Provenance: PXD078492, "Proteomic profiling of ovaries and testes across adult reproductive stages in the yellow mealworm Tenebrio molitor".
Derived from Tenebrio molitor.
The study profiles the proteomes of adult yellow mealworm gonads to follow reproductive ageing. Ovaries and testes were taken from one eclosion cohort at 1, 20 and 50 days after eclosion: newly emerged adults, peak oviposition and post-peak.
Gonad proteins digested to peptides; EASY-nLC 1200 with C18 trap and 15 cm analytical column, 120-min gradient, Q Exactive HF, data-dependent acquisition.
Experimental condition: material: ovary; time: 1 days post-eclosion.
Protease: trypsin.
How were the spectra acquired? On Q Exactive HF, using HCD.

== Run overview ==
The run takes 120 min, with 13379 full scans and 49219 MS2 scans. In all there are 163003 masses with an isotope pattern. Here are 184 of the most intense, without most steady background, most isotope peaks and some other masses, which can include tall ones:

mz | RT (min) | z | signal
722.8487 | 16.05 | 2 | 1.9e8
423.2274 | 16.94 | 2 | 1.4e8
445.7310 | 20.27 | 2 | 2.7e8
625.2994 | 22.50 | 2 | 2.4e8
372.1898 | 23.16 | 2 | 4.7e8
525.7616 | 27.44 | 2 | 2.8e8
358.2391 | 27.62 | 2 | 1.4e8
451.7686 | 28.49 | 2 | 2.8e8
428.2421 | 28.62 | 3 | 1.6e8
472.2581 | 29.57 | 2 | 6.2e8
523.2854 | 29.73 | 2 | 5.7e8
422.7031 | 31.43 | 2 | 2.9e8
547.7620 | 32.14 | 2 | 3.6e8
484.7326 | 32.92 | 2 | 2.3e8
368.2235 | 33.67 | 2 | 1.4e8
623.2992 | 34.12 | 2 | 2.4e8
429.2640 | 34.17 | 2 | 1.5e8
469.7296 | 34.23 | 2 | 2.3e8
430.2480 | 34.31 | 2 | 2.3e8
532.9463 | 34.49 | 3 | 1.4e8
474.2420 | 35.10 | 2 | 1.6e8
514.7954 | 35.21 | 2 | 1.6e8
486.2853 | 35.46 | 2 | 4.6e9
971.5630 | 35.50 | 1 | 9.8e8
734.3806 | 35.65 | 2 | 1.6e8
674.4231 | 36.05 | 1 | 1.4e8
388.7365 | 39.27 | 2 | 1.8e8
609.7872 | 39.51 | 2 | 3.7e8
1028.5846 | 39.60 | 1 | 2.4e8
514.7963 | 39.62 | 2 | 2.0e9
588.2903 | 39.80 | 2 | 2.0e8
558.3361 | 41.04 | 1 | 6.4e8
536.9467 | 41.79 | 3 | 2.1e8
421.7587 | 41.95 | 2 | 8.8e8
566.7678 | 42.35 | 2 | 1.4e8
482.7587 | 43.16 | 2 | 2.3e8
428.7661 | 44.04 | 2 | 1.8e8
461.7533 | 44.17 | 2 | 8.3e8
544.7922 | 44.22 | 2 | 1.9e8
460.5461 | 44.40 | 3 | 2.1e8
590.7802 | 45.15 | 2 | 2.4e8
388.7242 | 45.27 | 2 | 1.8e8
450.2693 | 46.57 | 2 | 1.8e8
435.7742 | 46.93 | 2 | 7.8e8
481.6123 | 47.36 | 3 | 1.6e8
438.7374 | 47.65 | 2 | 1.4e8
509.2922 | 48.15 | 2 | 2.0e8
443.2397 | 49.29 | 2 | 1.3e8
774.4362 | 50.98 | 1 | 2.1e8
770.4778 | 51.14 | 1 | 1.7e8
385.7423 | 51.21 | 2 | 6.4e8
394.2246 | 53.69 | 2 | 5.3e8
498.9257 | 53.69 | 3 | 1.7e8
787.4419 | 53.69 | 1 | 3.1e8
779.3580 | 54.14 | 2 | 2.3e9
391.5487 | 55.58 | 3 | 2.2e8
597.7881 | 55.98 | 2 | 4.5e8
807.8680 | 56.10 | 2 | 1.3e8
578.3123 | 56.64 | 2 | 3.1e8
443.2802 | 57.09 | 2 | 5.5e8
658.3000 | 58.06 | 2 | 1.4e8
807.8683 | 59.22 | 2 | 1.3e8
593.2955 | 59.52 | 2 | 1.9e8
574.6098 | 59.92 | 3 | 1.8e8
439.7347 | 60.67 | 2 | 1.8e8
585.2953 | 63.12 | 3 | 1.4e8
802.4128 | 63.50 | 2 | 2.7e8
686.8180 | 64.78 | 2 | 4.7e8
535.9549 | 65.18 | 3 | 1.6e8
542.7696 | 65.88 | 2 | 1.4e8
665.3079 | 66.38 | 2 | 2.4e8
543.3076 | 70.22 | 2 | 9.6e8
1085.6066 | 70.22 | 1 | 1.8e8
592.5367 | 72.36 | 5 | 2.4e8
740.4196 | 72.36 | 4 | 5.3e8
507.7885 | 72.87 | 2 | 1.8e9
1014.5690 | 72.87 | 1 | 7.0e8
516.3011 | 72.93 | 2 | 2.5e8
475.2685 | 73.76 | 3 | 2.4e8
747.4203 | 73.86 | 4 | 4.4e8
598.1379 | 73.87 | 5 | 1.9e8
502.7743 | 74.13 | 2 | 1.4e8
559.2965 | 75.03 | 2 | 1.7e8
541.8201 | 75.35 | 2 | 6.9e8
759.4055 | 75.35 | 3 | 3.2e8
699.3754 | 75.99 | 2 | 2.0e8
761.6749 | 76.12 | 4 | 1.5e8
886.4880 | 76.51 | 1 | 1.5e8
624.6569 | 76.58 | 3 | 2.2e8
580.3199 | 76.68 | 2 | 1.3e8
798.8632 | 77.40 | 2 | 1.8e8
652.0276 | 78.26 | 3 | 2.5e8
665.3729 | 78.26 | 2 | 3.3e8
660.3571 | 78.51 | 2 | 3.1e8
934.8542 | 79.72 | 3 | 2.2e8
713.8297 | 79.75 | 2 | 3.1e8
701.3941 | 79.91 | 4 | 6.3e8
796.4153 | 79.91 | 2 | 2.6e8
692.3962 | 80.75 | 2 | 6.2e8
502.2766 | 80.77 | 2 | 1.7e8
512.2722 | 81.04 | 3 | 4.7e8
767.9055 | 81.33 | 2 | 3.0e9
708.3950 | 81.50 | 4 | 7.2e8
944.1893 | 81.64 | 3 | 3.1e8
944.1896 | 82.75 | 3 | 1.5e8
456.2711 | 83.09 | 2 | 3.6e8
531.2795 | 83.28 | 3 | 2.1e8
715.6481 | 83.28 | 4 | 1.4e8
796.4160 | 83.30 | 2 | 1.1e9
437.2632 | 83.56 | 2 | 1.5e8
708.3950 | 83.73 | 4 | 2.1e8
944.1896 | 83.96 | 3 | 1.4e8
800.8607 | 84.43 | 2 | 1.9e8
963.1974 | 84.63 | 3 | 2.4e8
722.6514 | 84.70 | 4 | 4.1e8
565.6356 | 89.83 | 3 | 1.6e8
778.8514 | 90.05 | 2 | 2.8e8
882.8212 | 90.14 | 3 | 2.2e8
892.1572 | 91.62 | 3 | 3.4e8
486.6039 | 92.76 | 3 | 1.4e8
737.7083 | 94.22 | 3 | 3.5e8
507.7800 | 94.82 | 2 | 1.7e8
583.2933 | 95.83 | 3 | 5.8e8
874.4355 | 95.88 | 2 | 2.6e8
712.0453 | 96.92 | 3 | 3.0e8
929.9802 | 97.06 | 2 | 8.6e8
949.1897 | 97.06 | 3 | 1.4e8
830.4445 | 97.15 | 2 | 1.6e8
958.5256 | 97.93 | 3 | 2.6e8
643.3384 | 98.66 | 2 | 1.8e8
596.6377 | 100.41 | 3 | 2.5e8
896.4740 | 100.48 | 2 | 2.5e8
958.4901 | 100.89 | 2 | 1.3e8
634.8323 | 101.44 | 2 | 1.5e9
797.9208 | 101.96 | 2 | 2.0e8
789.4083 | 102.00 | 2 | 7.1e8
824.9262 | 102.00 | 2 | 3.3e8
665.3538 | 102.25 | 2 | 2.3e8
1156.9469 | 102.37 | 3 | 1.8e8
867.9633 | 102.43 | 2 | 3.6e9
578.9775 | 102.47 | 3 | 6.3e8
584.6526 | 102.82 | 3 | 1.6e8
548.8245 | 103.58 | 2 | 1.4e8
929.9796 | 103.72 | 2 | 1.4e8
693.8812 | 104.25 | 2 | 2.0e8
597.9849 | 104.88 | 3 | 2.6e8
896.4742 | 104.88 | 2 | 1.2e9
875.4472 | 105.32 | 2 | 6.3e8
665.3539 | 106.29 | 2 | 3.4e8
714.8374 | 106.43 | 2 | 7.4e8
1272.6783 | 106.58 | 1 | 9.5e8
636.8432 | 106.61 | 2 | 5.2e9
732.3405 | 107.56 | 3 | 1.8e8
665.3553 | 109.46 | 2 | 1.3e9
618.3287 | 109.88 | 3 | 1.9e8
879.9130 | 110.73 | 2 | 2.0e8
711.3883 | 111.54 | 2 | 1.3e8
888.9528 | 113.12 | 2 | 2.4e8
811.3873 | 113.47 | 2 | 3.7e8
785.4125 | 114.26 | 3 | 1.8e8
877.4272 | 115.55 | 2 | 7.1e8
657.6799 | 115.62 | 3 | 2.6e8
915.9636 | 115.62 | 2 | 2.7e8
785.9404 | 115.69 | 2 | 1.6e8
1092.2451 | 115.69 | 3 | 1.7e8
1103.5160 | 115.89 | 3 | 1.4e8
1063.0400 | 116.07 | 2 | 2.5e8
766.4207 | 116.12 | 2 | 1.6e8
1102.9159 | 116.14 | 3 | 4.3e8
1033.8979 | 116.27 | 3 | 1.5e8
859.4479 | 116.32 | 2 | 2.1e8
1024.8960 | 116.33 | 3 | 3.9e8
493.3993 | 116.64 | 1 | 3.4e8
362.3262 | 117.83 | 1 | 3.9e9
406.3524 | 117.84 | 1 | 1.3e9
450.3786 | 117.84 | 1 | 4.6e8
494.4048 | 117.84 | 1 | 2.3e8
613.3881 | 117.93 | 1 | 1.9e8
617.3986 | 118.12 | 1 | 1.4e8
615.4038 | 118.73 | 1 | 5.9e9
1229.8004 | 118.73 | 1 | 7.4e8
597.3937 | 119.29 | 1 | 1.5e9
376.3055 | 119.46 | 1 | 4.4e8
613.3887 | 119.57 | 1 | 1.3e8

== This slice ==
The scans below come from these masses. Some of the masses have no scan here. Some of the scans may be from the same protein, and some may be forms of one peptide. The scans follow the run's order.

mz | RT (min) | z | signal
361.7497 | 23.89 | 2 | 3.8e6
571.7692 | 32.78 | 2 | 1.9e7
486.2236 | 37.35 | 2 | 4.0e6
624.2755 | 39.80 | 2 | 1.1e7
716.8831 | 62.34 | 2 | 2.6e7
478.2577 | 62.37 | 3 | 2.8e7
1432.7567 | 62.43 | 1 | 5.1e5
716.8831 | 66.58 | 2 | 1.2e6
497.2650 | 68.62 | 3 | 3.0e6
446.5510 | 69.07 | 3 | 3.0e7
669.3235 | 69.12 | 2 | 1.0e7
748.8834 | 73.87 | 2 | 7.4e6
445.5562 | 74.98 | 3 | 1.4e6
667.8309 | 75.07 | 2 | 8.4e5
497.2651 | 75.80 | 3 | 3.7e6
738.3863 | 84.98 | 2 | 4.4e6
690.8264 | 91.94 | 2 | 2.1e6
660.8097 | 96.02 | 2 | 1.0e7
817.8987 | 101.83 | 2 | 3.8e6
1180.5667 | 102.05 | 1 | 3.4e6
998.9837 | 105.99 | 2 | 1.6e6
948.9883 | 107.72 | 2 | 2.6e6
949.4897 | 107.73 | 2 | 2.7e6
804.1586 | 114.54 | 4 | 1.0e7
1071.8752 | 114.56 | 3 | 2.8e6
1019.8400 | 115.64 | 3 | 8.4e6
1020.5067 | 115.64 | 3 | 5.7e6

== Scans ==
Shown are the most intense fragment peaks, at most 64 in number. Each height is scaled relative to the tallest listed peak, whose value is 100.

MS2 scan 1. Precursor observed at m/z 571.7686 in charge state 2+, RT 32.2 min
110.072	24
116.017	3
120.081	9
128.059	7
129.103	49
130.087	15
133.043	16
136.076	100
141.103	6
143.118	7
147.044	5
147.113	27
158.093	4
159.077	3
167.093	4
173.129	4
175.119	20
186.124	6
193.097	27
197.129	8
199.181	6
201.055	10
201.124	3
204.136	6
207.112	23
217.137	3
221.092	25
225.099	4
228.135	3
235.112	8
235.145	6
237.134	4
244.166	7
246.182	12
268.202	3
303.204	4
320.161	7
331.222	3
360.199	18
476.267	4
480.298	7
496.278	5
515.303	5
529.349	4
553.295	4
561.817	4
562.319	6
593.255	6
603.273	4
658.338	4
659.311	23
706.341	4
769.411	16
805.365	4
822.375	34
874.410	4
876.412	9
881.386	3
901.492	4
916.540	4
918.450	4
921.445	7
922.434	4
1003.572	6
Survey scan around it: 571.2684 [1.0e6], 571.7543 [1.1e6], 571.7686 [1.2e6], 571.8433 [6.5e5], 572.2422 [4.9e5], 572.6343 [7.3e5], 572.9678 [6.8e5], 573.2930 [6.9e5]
Candidates, best first:
* GYVYSPDGQR selected as M+1 [99%]
What each peak is:
mz,ion
136.076,immonium Y
158.093,y1-NH3
175.119,y1
193.097,a2
221.092,b2
320.161,b3
360.199,y3
659.311,y6
822.375,y7
921.445,y8

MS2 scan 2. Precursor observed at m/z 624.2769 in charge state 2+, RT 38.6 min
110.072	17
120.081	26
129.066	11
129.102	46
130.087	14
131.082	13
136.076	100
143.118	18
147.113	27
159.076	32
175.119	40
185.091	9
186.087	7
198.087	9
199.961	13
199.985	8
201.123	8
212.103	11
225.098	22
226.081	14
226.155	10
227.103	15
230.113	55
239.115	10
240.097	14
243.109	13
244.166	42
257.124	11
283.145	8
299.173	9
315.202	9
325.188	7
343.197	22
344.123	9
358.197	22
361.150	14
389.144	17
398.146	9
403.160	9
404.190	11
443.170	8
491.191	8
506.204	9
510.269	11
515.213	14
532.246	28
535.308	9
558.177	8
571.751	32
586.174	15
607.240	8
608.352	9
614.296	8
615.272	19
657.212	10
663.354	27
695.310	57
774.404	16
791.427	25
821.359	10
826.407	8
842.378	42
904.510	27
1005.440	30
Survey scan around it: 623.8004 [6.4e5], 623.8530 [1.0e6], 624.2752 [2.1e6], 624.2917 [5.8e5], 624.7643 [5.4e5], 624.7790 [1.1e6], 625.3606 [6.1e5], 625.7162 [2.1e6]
Candidates, best first:
* QNYFYQNDR [99%]
What each peak is:
mz,ion
120.081,immonium F
136.076,immonium Y
175.119,y1
225.098,b2-H2O
226.081,b2-NH3
243.109,b2
389.144,b3-NH3
404.190,y3
532.246,y4
615.272,precursor-H2O 2+
695.310,y5
842.378,y6
1005.440,y7

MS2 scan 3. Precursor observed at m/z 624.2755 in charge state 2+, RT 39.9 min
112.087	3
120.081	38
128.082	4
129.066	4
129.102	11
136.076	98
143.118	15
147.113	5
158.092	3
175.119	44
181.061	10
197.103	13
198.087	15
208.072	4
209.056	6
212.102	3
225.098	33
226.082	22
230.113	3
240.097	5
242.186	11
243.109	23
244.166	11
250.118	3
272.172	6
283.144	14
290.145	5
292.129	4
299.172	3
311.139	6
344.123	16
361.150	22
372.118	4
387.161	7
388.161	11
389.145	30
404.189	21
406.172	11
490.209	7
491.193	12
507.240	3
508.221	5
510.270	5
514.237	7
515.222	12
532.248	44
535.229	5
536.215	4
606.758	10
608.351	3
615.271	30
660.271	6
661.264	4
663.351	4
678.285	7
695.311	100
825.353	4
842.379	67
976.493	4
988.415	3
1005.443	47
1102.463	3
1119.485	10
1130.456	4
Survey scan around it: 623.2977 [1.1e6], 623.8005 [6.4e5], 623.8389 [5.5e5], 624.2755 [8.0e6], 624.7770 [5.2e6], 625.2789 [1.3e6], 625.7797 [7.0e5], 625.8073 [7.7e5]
Same precursor as scan 2. Recurring here: scan 2's b2, y1, y3, y4, y5, y6 and y7.
Candidates, best first:
* QNYFYQNDR [99%]
What each peak is:
mz,ion
112.087,immonium R-NH3
120.081,immonium F
136.076,immonium Y
158.092,y1-NH3
175.119,y1
225.098,b2-H2O
226.082,b2-NH3
243.109,b2
283.144,int YF-CO
290.145,y2
292.129,int YQ
311.139,int YF
387.161,y3-NH3
388.161,b3-H2O
389.145,b3-NH3
404.189,y3
406.172,b3
514.237,y4-H2O
515.222,y4-NH3
532.248,y4
535.229,b4-H2O
536.215,b4-NH3
615.271,precursor-H2O 2+
678.285,y5-NH3
695.311,y5
825.353,y6-NH3
842.379,y6
988.415,y7-NH3
1005.443,y7
1102.463,y8-NH3
1119.485,y8

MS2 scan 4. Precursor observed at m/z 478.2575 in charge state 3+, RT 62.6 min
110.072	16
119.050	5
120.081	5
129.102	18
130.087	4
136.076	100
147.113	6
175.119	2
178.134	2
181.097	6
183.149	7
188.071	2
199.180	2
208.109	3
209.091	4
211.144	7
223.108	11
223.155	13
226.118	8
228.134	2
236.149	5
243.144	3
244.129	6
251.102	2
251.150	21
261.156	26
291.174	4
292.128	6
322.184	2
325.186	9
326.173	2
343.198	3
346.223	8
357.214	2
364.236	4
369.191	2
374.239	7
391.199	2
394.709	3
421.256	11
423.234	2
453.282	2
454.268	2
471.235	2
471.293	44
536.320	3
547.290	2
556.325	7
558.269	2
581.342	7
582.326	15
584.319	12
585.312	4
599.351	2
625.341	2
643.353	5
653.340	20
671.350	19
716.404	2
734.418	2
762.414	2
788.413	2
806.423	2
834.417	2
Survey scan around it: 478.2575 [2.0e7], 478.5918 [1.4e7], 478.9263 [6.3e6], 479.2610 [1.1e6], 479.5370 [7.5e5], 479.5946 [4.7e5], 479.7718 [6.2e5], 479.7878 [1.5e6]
Candidates, best first:
* HLLGYSYQPLNK [99%]
What each peak is:
mz,ion
110.072,immonium H
129.102,y1-H2O
130.087,y1-NH3
136.076,immonium Y
147.113,y1
183.149,int PL-CO
211.144,int PL
223.108,int YS-CO
223.155,a2
226.118,int QP
228.134,int LN
236.149,y4 2+
243.144,y2-H2O
244.129,y2-NH3
251.102,int YS
251.150,b2
261.156,y2
292.128,int YQ
325.186,int PLN
346.223,b3-H2O
357.214,y3-NH3
364.236,b3
374.239,y3
421.256,b4
453.282,y4-H2O
454.268,y4-NH3
471.293,y4
556.325,a5
582.326,y5-NH3
584.319,b5
599.351,y5
643.353,a6
653.340,b6-H2O
671.350,b6
762.414,y6
806.423,a7
834.417,b7

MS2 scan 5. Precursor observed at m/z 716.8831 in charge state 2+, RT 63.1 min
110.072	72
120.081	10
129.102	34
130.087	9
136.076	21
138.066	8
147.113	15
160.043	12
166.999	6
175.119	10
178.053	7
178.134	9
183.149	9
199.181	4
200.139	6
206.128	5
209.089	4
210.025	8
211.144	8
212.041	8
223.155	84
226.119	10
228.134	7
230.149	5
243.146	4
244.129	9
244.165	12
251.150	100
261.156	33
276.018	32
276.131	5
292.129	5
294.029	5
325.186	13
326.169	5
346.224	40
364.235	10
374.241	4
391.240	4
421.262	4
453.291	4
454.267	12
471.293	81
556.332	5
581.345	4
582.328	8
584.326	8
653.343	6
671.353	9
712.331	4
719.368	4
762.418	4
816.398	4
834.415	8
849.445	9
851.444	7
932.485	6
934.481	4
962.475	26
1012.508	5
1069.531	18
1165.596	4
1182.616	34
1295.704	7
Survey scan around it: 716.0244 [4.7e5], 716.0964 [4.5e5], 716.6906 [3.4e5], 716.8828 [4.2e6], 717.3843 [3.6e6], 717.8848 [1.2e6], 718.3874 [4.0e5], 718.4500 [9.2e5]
Same neutral mass as scan 4, in a different charge state. The peaks in common include that scan's b5, b6, b7, y1, y2, y3, y4 and y6.
Candidates, best first:
* HLLGYSYQPLNK [99%]
What each peak is:
mz,ion
110.072,immonium H
129.102,y1-H2O
130.087,y1-NH3
136.076,immonium Y
147.113,y1
183.149,int PL-CO
200.139,int LN-CO
211.144,int PL
223.155,a2
226.119,int QP
228.134,int LN
243.146,y2-H2O
244.129,y2-NH3
251.150,b2
261.156,y2
292.129,int YQ
325.186,int PLN
346.224,b3-H2O
364.235,b3
374.241,y3
454.267,y4-NH3
471.293,y4
582.328,y5-NH3
584.326,b5
653.343,b6-H2O
671.353,b6
762.418,y6
816.398,b7-H2O
834.415,b7
849.445,y7
934.481,a8
962.475,b8
1012.508,y8
1069.531,y9
1165.596,y10-NH3
1182.616,y10
1295.704,y11

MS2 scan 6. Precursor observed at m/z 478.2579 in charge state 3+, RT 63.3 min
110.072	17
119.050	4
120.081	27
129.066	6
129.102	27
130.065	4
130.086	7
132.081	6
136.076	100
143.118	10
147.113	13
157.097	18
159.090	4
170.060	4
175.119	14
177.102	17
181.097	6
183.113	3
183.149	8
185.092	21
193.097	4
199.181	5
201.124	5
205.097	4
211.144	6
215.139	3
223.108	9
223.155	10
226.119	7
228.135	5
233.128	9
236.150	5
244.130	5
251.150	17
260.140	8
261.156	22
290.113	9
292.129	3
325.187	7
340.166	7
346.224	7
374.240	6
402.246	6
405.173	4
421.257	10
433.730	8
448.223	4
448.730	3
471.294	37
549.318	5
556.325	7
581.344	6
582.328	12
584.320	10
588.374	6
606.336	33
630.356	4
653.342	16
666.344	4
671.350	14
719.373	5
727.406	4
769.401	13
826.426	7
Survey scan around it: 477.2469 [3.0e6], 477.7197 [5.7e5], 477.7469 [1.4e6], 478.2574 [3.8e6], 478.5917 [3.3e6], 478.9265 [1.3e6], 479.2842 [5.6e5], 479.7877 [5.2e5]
Same neutral mass as scan 5, in a different charge state and at about the same time. The peaks in common include scan 5's b2, b5, b6, y1, y2, y3 and y4.
Candidates, best first:
* HLLGYSYQPLNK [99%]
What each peak is:
mz,ion
110.072,immonium H
129.102,y1-H2O
130.086,y1-NH3
136.076,immonium Y
147.113,y1
183.149,int PL-CO
211.144,int PL
223.155,a2
226.119,int QP
228.135,int LN
236.150,y4 2+
244.130,y2-NH3
251.150,b2
261.156,y2
292.129,int YQ
325.187,int PLN
346.224,b3-H2O
374.240,y3
421.257,b4
471.294,y4
556.325,a5
582.328,y5-NH3
584.320,b5
653.342,b6-H2O
671.350,b6

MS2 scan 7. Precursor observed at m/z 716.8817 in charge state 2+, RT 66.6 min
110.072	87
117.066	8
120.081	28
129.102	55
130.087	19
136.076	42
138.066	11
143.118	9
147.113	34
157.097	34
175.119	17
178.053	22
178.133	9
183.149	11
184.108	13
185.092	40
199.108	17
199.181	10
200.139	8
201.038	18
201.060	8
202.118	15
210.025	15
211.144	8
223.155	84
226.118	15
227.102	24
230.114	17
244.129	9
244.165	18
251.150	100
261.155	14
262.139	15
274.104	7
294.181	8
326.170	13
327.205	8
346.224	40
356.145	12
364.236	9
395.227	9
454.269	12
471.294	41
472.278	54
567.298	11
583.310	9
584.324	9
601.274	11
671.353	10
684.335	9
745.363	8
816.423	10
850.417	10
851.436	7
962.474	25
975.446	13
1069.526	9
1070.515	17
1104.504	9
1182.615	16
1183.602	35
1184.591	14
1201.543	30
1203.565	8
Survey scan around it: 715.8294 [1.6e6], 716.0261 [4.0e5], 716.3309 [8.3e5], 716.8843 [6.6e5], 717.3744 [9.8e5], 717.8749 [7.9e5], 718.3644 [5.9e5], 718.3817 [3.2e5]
Same neutral mass as scan 4, in a different charge state, but 4 min later. The peaks in common include scan 4's b2, b3, b5, b6, y1, y2 and y4.
Candidates, best first:
* HLLGYSYQPLNK [99%]
What each peak is:
mz,ion
110.072,immonium H
129.102,y1-H2O
130.087,y1-NH3
136.076,immonium Y
147.113,y1
183.149,int PL-CO
211.144,int PL
223.155,a2
226.118,int QP
244.129,y2-NH3
251.150,b2
261.155,y2
346.224,b3-H2O
364.236,b3
454.269,y4-NH3
471.294,y4
584.324,b5
671.353,b6
962.474,b8
1069.526,y9
1182.615,y10

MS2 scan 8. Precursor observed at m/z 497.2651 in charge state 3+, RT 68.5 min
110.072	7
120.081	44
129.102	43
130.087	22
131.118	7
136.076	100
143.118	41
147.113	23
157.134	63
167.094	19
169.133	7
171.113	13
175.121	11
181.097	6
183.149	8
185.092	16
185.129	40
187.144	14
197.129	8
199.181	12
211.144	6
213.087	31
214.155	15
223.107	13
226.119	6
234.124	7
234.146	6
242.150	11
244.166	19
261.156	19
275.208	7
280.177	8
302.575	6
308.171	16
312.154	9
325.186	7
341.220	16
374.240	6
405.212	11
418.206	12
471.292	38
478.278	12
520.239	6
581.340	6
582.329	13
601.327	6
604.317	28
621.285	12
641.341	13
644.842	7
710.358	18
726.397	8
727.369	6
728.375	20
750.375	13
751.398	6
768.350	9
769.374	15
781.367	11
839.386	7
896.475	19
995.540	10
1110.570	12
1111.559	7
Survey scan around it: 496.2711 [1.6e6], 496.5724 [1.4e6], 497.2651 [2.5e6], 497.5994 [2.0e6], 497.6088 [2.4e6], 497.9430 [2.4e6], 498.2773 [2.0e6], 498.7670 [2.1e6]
Relative to scan 6, this peptide measures about 57.02 Da heavier. Shared peaks include that scan's y1, y2, y3 and y4. Shifted by that mass: scan 6's b2 to 308.171, b4 to 478.278, b5 to 641.341, b6 to 728.375.
Candidates, best first:
* [+57.0215]-HLLGYSYQPLNK [50%]
* H[+57.0215]LLGYSYQPLNK [20%]
* other [30%]
What each peak is (first sequence):
mz,ion
110.072,immonium H
129.102,y1-H2O
130.087,y1-NH3
136.076,immonium Y
147.113,y1
167.094,a1
261.156,y2
280.177,a2
308.171,b2
325.186,int PLN
374.240,y3
471.292,y4
478.278,b4
582.329,y5-NH3
641.341,b5
710.358,b6-H2O
728.375,b6

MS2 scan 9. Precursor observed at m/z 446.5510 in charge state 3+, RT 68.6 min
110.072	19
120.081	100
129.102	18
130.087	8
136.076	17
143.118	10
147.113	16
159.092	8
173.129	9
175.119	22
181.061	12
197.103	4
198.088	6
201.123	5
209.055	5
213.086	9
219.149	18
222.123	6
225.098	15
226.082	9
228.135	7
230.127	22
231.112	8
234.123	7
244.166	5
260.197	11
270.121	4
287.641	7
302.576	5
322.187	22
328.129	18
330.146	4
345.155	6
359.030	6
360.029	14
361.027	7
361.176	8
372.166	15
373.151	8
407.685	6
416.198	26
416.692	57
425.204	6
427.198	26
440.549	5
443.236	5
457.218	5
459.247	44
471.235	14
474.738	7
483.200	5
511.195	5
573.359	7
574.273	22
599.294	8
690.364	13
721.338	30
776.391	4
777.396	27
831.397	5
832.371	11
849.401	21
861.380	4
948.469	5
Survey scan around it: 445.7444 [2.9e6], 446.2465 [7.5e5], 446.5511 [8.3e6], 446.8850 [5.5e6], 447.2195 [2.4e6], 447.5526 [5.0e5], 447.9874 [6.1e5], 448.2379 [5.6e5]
Candidates, best first:
* QNFVQFDHFR [99%]
What each peak is:
mz,ion
110.072,immonium H
120.081,immonium F
175.119,y1
225.098,b2-H2O
226.082,b2-NH3
228.135,int VQ
230.127,y3 2+
287.641,y4 2+
322.187,y2
361.176,y5 2+
372.166,b3-H2O
373.151,b3-NH3
416.198,y6-H2O 2+
416.692,y6-NH3 2+
425.204,y6 2+
440.549,precursor-H2O 3+
459.247,y3
471.235,b4-H2O
474.738,y7 2+
574.273,y4
599.294,b5-H2O
721.338,y5
831.397,y6-H2O
832.371,y6-NH3
849.401,y6
948.469,y7

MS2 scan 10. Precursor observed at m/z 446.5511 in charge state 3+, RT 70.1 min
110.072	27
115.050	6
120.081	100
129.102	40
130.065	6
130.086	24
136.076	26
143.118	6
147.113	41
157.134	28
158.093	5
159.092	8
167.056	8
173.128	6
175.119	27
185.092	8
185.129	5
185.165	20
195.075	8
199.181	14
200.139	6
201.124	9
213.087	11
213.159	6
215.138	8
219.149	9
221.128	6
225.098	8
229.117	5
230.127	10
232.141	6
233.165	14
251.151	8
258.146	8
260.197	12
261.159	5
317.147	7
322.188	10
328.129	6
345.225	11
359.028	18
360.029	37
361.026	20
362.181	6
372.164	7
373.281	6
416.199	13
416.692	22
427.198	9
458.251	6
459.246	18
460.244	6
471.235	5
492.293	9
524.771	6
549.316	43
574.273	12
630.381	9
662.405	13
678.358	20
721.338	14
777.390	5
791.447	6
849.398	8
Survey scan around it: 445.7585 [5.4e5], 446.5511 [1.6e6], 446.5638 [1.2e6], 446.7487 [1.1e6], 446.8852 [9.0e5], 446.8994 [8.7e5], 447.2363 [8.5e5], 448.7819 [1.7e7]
The same precursor as scan 9, but 2 min later. Shared peaks include that scan's y1, y2, y3, y3 2+, y4, y5 and y6.
Candidates, best first:
* QNFVQFDHFR [99%]
What each peak is:
mz,ion
110.072,immonium H
120.081,immonium F
158.093,y1-NH3
175.119,y1
225.098,b2-H2O
230.127,y3 2+
322.188,y2
362.181,a3
372.164,b3-H2O
416.199,y6-H2O 2+
416.692,y6-NH3 2+
459.246,y3
471.235,b4-H2O
574.273,y4
721.338,y5
849.398,y6

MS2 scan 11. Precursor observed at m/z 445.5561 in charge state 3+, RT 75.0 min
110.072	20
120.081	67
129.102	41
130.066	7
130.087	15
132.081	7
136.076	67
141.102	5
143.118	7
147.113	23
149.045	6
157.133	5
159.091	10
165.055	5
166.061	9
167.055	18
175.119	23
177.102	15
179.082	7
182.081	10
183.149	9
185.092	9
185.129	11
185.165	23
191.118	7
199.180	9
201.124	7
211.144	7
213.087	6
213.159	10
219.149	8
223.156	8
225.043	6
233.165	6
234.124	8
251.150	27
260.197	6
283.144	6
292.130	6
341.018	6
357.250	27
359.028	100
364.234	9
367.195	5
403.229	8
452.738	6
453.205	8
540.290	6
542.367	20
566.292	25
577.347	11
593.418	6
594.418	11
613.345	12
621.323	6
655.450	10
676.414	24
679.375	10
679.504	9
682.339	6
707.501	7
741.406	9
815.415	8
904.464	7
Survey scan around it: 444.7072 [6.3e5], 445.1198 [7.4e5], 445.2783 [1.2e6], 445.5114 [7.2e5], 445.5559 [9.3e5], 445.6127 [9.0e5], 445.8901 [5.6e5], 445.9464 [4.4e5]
Candidates, best first:
* DPAFYQFYKR [99%]
What each peak is:
mz,ion
120.081,immonium F
136.076,immonium Y
175.119,y1
185.092,a2
213.087,b2
452.738,y6 2+
613.345,y4
741.406,y5
904.464,y6

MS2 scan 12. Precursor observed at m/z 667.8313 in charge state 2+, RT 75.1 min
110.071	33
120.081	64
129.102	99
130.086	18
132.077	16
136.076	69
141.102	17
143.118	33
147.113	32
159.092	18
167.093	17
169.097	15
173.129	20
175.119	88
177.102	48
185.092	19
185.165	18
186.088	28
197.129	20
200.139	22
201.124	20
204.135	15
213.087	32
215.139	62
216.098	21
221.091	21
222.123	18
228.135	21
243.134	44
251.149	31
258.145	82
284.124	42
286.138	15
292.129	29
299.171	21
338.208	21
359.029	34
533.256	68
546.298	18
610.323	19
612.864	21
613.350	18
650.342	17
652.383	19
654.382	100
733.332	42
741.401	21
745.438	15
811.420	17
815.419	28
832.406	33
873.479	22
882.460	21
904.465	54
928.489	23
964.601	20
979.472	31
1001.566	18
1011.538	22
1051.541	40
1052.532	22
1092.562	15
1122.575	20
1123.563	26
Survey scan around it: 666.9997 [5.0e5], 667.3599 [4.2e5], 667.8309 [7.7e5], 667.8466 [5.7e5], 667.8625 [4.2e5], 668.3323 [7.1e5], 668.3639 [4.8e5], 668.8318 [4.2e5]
The same neutral mass as scan 11, in a different charge state and at about the same time. Recurring here: that scan's b2, y1, y4, y5 and y6.
Candidates, best first:
* DPAFYQFYKR [99%]
What each peak is:
mz,ion
120.081,immonium F
136.076,immonium Y
175.119,y1
185.092,a2
213.087,b2
284.124,b3
610.323,y9 2+
613.350,y4
741.401,y5
904.465,y6
1051.541,y7
1122.575,y8

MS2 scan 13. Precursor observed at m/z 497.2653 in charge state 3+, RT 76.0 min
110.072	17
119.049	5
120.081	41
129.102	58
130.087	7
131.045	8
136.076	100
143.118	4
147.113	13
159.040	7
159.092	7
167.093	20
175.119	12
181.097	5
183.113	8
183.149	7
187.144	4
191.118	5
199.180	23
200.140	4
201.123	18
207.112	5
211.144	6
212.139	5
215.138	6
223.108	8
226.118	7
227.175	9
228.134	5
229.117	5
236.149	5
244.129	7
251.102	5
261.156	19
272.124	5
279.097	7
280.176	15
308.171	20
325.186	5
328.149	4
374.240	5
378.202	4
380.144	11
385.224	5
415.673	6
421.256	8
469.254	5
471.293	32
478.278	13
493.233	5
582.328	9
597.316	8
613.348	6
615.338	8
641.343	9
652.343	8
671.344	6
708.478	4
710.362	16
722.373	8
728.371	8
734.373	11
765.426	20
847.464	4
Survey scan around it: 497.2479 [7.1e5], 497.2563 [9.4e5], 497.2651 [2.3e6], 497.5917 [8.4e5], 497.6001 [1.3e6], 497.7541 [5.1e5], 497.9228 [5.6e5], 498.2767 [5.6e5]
Candidates, best first:
* [+57.0215]-HLLGYSYQPLNK [40%]
* H[+57.0215]LLGYSYQPLNK [30%]
* other [30%]
What each peak is (first sequence):
mz,ion
110.072,immonium H
129.102,y1-H2O
130.087,y1-NH3
136.076,immonium Y
147.113,y1
167.093,a1
183.149,int PL-CO
199.180,int LL-CO
200.140,int LN-CO
211.144,int PL
223.108,int YS-CO
226.118,int QP
227.175,int LL
228.134,int LN
236.149,y4 2+
244.129,y2-NH3
251.102,int YS
261.156,y2
280.176,a2
308.171,b2
325.186,int PLN
374.240,y3
421.256,b3
471.293,y4
478.278,b4
582.328,y5-NH3
613.348,a5
641.343,b5
710.362,b6-H2O
728.371,b6

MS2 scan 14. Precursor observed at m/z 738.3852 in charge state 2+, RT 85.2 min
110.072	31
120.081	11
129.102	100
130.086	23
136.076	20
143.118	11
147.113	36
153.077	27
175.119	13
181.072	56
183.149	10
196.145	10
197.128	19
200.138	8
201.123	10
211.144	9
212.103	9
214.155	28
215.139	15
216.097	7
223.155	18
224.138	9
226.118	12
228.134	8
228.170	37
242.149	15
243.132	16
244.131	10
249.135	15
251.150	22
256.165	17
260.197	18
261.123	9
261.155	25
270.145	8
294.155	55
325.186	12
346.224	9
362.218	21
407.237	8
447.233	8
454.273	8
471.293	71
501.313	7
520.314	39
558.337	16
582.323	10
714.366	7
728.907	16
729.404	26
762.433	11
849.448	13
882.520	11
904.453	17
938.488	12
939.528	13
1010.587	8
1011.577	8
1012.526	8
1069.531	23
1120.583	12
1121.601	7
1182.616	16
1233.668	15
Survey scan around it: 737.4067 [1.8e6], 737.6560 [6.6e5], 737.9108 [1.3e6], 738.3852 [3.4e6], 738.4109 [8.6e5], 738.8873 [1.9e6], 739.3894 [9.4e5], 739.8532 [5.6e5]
Compared with scan 6, the neutral mass is about 43.00 Da heavier. Recurring here: that scan's y1, y2 and y4. Shifted by that mass: that scan's b2 to 294.155.
Candidates, best first:
* [+43.0058]-HLLGYSYQPLNK [90%]
What each peak is:
mz,ion
110.072,immonium H
129.102,y1-H2O
130.086,y1-NH3
136.076,immonium Y
147.113,y1
153.077,a1
181.072,b1
244.131,y2-NH3
261.155,y2
294.155,b2
325.186,int PLN
407.237,b3
471.293,y4
582.323,y5-NH3
849.448,y7
1069.531,y9
1182.616,y10

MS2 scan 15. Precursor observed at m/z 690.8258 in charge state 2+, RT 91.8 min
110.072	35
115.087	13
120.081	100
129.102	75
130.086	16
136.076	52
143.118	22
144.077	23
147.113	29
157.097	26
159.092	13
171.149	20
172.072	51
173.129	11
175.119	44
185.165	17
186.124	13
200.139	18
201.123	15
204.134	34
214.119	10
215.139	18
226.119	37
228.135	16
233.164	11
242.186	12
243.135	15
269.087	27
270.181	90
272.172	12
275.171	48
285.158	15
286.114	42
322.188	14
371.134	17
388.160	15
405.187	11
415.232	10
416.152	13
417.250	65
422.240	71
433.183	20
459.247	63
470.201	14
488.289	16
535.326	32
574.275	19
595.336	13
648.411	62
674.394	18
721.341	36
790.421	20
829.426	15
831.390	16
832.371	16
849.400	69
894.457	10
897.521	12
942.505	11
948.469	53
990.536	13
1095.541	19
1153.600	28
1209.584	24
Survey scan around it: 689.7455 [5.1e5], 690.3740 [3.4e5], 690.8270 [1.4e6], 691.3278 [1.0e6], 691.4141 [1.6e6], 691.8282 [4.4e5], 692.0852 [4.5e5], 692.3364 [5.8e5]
Relative to scan 10, this peptide measures about 43.01 Da heavier. Recurring here: scan 10's y1, y2, y3, y4, y5 and y6.
Candidates, best first:
* [+43.0058]-QNFVQFDHFR [90%]
What each peak is:
mz,ion
110.072,immonium H
120.081,immonium F
144.077,a1
172.072,b1
175.119,y1
269.087,b2-NH3
286.114,b2
322.188,y2
405.187,a3
416.152,b3-NH3
433.183,b3
459.247,y3
574.275,y4
721.341,y5
831.390,y6-H2O
832.371,y6-NH3
849.400,y6
948.469,y7
1095.541,y8
1209.584,y9

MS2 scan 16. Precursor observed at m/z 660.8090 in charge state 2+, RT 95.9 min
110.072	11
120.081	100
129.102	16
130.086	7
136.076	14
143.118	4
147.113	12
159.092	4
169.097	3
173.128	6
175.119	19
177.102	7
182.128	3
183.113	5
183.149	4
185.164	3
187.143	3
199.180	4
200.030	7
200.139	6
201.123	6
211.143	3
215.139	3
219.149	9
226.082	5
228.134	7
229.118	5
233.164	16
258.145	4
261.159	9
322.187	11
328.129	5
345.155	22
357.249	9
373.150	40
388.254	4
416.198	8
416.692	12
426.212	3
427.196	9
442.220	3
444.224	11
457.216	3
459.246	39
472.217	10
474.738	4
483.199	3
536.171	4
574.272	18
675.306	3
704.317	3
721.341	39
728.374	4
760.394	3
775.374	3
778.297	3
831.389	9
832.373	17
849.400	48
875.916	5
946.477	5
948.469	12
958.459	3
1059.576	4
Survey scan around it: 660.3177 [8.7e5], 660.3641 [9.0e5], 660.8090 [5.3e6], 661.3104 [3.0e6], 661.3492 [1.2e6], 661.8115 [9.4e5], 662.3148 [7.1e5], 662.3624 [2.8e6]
Against scan 9, this peptide measures about 17.03 Da lighter. Shared peaks include that scan's y1, y2, y3, y4, y5, y6, y7 and y7 2+.
Candidates, best first:
* [-17.0265]-QNFVQFDHFR [99%]
What each peak is:
mz,ion
110.072,immonium H
120.081,immonium F
175.119,y1
200.139,int VQ-CO
226.082,b2
228.134,int VQ
322.187,y2
345.155,a3
373.150,b3
416.198,y6-H2O 2+
416.692,y6-NH3 2+
442.220,y3-NH3
444.224,a4
459.246,y3
472.217,b4
474.738,y7 2+
574.272,y4
704.317,y5-NH3
721.341,y5
831.389,y6-H2O
832.373,y6-NH3
849.400,y6
948.469,y7

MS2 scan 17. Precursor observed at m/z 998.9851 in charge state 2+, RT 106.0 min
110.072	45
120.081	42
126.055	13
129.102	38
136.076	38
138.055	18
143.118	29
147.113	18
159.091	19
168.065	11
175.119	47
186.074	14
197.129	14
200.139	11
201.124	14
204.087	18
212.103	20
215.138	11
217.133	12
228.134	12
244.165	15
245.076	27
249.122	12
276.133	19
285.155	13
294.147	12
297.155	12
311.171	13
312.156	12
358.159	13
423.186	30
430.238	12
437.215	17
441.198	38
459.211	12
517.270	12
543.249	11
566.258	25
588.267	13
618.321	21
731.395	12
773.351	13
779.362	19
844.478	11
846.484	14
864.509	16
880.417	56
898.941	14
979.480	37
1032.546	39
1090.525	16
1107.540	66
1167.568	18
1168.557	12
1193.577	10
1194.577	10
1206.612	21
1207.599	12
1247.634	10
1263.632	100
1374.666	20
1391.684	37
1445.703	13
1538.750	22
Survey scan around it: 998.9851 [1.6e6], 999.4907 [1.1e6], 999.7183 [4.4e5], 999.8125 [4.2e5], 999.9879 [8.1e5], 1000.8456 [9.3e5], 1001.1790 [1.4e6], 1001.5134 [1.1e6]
Candidates, best first:
* EDLTFQGVQVTNVEFDR [99%]
What each peak is:
mz,ion
120.081,immonium F
175.119,y1
197.129,int LT-H2O
200.139,int VQ-CO
201.124,int VT
215.138,int LT
228.134,int VQ
245.076,b2
249.122,int TF
276.133,int FQ
285.155,int QGV
358.159,b3
437.215,y3
441.198,b4-H2O
459.211,b4
566.258,y4
588.267,b5-H2O
773.351,b7-H2O
779.362,y6
880.417,y7
979.480,y8
1090.525,y9-NH3
1107.540,y9
1206.612,y10
1263.632,y11
1374.666,y12-NH3
1391.684,y12
1538.750,y13

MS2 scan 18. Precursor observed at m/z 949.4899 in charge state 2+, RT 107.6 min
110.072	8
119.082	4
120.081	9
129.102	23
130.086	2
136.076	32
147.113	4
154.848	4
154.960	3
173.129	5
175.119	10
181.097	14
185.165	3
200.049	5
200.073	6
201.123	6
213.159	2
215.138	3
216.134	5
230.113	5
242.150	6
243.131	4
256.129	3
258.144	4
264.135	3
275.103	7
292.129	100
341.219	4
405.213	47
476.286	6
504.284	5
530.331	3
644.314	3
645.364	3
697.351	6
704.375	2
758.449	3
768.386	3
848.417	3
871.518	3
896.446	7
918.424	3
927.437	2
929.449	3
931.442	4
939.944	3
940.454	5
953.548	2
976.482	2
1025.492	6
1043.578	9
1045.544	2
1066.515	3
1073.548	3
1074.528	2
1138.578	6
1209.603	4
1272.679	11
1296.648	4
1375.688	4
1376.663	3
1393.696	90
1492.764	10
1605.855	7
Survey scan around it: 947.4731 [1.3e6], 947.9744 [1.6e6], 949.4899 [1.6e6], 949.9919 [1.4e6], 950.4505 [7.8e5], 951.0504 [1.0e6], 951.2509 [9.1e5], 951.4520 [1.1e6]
Candidates, best first:
* YQIVPSALEQYETSLR selected as M+1 [99%]
What each peak is:
mz,ion
136.076,immonium Y
173.129,int SL-CO
175.119,y1
185.165,int IV-CO
201.123,int SL
213.159,int IV
242.150,int QI
256.129,int PSA
264.135,a2
275.103,b2-NH3
292.129,b2
341.219,int QIV
405.213,b3
476.286,y4
504.284,b4
697.351,y12 2+
768.386,y6
896.446,y7
1025.492,y8
1138.578,y9
1209.603,y10
1296.648,y11
1375.688,y12-H2O
1376.663,y12-NH3
1393.696,y12
1492.764,y13
1605.855,y14

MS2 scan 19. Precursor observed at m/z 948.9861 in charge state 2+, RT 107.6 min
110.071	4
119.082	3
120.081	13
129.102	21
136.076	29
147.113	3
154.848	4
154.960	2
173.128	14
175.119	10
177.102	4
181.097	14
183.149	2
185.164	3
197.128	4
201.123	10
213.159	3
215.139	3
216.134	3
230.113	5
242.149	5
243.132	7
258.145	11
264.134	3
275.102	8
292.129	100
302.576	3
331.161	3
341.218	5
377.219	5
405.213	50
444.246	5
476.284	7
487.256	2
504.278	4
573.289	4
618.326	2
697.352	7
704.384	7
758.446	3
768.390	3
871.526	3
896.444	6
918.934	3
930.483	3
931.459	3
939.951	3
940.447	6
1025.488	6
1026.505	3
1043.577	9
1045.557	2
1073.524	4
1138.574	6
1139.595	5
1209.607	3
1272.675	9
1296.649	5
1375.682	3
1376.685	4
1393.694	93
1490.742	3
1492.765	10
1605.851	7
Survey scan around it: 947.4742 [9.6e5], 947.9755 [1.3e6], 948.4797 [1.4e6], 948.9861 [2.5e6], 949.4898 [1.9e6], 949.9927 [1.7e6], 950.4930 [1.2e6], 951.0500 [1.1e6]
Candidates, best first:
* YQIVPSALEQYETSLR [99%]
What each peak is:
mz,ion
136.076,immonium Y
173.128,int SL-CO
175.119,y1
185.164,int IV-CO
197.128,int VP
201.123,int SL
213.159,int IV
215.139,int LE-CO
242.149,int QI
243.132,int LE
264.134,a2
275.102,b2-NH3
292.129,b2
341.218,int QIV
377.219,a3
405.213,b3
476.284,y4
487.256,b4-NH3
504.278,b4
697.352,y12 2+
768.390,y6
896.444,y7
1025.488,y8
1138.574,y9
1209.607,y10
1296.649,y11
1375.682,y12-H2O
1376.685,y12-H2O iso1
1393.694,y12
1492.765,y13
1605.851,y14

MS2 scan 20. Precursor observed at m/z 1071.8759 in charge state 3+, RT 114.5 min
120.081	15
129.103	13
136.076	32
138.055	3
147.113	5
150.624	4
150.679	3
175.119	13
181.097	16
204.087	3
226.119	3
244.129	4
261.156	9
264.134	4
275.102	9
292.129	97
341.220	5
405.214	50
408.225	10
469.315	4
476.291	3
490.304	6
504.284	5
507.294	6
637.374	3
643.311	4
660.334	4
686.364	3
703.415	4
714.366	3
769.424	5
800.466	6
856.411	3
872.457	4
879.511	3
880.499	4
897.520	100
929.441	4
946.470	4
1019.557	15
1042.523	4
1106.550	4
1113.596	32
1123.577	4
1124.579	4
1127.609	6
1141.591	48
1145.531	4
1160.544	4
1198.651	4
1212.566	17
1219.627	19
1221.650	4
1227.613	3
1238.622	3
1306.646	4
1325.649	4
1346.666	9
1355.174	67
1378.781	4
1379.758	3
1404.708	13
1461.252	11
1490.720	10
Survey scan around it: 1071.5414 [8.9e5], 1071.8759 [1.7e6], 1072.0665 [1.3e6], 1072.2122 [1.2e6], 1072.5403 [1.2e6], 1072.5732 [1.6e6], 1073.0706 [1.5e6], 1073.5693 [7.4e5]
Candidates, best first:
* YQIVPSALEQYETSLRDPAFYQFYKR selected as M+1 [90%]
What each peak is:
mz,ion
120.081,immonium F
136.076,immonium Y
175.119,y1
264.134,a2
275.102,b2-NH3
292.129,b2
341.220,int QIV
405.214,b3
476.291,a4
504.284,b4
1042.523,y16 2+
1106.550,y17 2+
1219.627,y9
1227.613,y19 2+
1306.646,y21 2+
1346.666,y22-NH3 2+
1355.174,y22 2+
1404.708,y23 2+
1461.252,y24 2+

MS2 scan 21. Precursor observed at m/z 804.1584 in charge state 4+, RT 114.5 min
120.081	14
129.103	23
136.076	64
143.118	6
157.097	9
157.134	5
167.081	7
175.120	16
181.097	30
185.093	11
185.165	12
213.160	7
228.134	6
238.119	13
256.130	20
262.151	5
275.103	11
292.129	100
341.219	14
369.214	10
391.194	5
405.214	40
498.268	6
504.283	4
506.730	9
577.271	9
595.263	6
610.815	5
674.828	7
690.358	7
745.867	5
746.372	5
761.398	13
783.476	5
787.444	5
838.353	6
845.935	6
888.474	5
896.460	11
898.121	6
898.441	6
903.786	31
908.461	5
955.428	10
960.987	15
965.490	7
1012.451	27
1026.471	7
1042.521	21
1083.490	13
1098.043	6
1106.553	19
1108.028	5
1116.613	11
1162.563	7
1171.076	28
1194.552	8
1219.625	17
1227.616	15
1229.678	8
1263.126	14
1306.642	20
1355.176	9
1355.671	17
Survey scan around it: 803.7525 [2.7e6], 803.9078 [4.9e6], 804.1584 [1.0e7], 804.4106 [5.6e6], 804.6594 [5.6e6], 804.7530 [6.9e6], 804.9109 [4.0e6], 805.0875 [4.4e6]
Candidates, best first:
* YQIVPSALEQYETSLRDPAFYQFYKR selected as M+1 [98%]
What each peak is:
mz,ion
120.081,immonium F
136.076,immonium Y
157.097,int PS-CO
167.081,int PS-H2O
175.120,y1
185.093,int PS
185.165,int IV-CO
213.160,int IV
238.119,int PSA-H2O
256.130,int PSA
275.103,b2-NH3
292.129,b2
341.219,int QIV
369.214,int PSAL
405.214,b3
504.283,b4
745.867,y11 2+
746.372,y11 2+ iso1
845.935,y13 2+
896.460,y14 2+
903.786,y22 3+
960.987,y15 2+
1042.521,y16 2+
1098.043,y17-NH3 2+
1106.553,y17 2+
1162.563,y18-NH3 2+
1171.076,y18 2+
1219.625,y9
1227.616,y19 2+
1263.126,y20 2+
1306.642,y21 2+
1355.176,y22 2+
1355.671,y22 2+ iso1

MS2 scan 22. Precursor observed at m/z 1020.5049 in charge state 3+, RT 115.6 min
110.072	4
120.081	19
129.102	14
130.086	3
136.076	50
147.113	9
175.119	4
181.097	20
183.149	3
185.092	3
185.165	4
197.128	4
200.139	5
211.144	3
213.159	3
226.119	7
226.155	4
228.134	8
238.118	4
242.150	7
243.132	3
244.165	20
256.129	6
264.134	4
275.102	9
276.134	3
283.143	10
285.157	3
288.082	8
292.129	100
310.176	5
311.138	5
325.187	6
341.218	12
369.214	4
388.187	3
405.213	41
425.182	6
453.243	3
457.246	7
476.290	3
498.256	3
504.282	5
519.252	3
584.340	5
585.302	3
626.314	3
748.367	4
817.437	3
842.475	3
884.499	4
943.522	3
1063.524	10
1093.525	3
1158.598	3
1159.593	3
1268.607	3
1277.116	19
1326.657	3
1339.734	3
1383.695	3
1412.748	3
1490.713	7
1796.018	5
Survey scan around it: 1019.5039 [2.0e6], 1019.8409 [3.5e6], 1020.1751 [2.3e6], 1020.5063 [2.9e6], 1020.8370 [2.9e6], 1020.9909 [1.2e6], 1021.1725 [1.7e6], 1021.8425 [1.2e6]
Candidates, best first:
* YQIVPSALEQYETSLRDPAFYQFYK selected as M+3 [90%]
What each peak is:
mz,ion
120.081,immonium F
129.102,y1-H2O
130.086,y1-NH3
136.076,immonium Y
147.113,y1
185.092,int PS
185.165,int IV-CO
197.128,int VP
213.159,int IV
238.118,int PSA-H2O
242.150,int QI
243.132,int LE
256.129,int PSA
264.134,a2
275.102,b2-NH3
276.134,int QF
283.143,int FY-CO
292.129,b2
310.176,y2
311.138,int FY
341.218,int QIV
369.214,int PSAL
388.187,b3-NH3
405.213,b3
457.246,y3
476.290,a4
498.256,int PSALE
504.282,b4
585.302,y4
626.314,int PSALEQ
748.367,y5
1063.524,y8
1268.607,y21-NH3 2+
1277.116,y21 2+
1326.657,y22 2+

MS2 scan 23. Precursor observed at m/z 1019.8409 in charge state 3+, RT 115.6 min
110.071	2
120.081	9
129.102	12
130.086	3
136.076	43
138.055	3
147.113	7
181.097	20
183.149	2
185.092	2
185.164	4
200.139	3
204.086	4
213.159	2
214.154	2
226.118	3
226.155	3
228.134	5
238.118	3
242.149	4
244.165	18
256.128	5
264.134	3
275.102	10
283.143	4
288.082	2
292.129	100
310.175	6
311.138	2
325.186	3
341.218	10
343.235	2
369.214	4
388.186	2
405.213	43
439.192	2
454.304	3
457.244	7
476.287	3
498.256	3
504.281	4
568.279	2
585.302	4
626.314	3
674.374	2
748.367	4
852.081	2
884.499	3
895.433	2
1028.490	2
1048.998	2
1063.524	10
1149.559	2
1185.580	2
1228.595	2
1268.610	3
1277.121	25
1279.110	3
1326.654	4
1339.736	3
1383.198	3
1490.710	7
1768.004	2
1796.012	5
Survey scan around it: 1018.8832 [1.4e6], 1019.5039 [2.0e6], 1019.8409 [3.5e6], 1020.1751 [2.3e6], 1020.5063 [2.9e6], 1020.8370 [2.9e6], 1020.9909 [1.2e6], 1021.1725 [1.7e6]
Candidates, best first:
* YQIVPSALEQYETSLRDPAFYQFYK selected as M+1 [99%]
What each peak is:
mz,ion
120.081,immonium F
129.102,y1-H2O
130.086,y1-NH3
136.076,immonium Y
147.113,y1
185.092,int PS
185.164,int IV-CO
213.159,int IV
214.154,int QI-CO
238.118,int PSA-H2O
242.149,int QI
256.128,int PSA
264.134,a2
275.102,b2-NH3
283.143,int FY-CO
292.129,b2
310.175,y2
311.138,int FY
341.218,int QIV
369.214,int PSAL
388.186,b3-NH3
405.213,b3
457.244,y3
476.287,a4
498.256,int PSALE
504.281,b4
568.279,y4-NH3
585.302,y4
626.314,int PSALEQ
748.367,y5
895.433,y6
1028.490,y16 2+
1063.524,y8
1149.559,y18 2+
1228.595,y20 2+
1268.610,y21-NH3 2+
1277.121,y21 2+
1326.654,y22 2+
1383.198,y23 2+

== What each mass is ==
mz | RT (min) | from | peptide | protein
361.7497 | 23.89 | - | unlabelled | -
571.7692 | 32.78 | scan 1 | GYVYSPDGQR selected as M+1 | Uncharacterized protein (A0A8J6H507)
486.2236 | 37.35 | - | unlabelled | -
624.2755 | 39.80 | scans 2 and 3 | QNYFYQNDR | Uncharacterized protein (A0A8J6H507)
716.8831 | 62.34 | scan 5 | HLLGYSYQPLNK | Uncharacterized protein (A0A8J6H507)
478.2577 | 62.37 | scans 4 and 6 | HLLGYSYQPLNK | Uncharacterized protein (A0A8J6H507)
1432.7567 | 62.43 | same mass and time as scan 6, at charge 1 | HLLGYSYQPLNK | Uncharacterized protein (A0A8J6H507)
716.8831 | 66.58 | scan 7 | HLLGYSYQPLNK | Uncharacterized protein (A0A8J6H507)
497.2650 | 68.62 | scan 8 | [+57.0215]-HLLGYSYQPLNK (uncertain) | Uncharacterized protein (A0A8J6H507), if the peptide is right
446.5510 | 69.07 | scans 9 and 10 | QNFVQFDHFR | Uncharacterized protein (A0A8J6H507)
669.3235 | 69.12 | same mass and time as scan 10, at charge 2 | QNFVQFDHFR | Uncharacterized protein (A0A8J6H507)
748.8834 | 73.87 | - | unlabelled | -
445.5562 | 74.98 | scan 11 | DPAFYQFYKR | Uncharacterized protein (A0A8J6H507)
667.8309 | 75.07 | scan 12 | DPAFYQFYKR | Uncharacterized protein (A0A8J6H507)
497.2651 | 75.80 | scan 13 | [+57.0215]-HLLGYSYQPLNK (only a guess) | Uncharacterized protein (A0A8J6H507), if the peptide is right
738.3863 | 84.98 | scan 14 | [+43.0058]-HLLGYSYQPLNK | Uncharacterized protein (A0A8J6H507)
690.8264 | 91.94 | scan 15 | [+43.0058]-QNFVQFDHFR | Uncharacterized protein (A0A8J6H507)
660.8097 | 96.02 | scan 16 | [-17.0265]-QNFVQFDHFR | Uncharacterized protein (A0A8J6H507)
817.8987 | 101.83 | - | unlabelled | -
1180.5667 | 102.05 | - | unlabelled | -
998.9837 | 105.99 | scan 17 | EDLTFQGVQVTNVEFDR | Uncharacterized protein (A0A8J6H507)
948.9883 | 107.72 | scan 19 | YQIVPSALEQYETSLR | Uncharacterized protein (A0A8J6H507)
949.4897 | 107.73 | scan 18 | YQIVPSALEQYETSLR selected as M+1 | Uncharacterized protein (A0A8J6H507)
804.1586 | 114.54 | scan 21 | YQIVPSALEQYETSLRDPAFYQFYKR selected as M+1 | Uncharacterized protein (A0A8J6H507)
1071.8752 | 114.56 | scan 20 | YQIVPSALEQYETSLRDPAFYQFYKR selected as M+1 | Uncharacterized protein (A0A8J6H507)
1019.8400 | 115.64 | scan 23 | YQIVPSALEQYETSLRDPAFYQFYK selected as M+1 | Uncharacterized protein (A0A8J6H507)
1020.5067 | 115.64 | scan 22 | YQIVPSALEQYETSLRDPAFYQFYK selected as M+3 | Uncharacterized protein (A0A8J6H507)

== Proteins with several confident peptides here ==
- Scans 1, 2, 3, 4, 5, 6, 7, 9, 10, 11, 12, 14, 15, 16, 17, 18, 19, 20, 21, 22 and 23: 9 peptides of Uncharacterized protein (GEV33_014425, A0A8J6H507). These scans cover residues 352-361, 398-435, 453-469, 549-558 and 574-582 of its 2157 residues. Scans 8 and 13 may belong here too.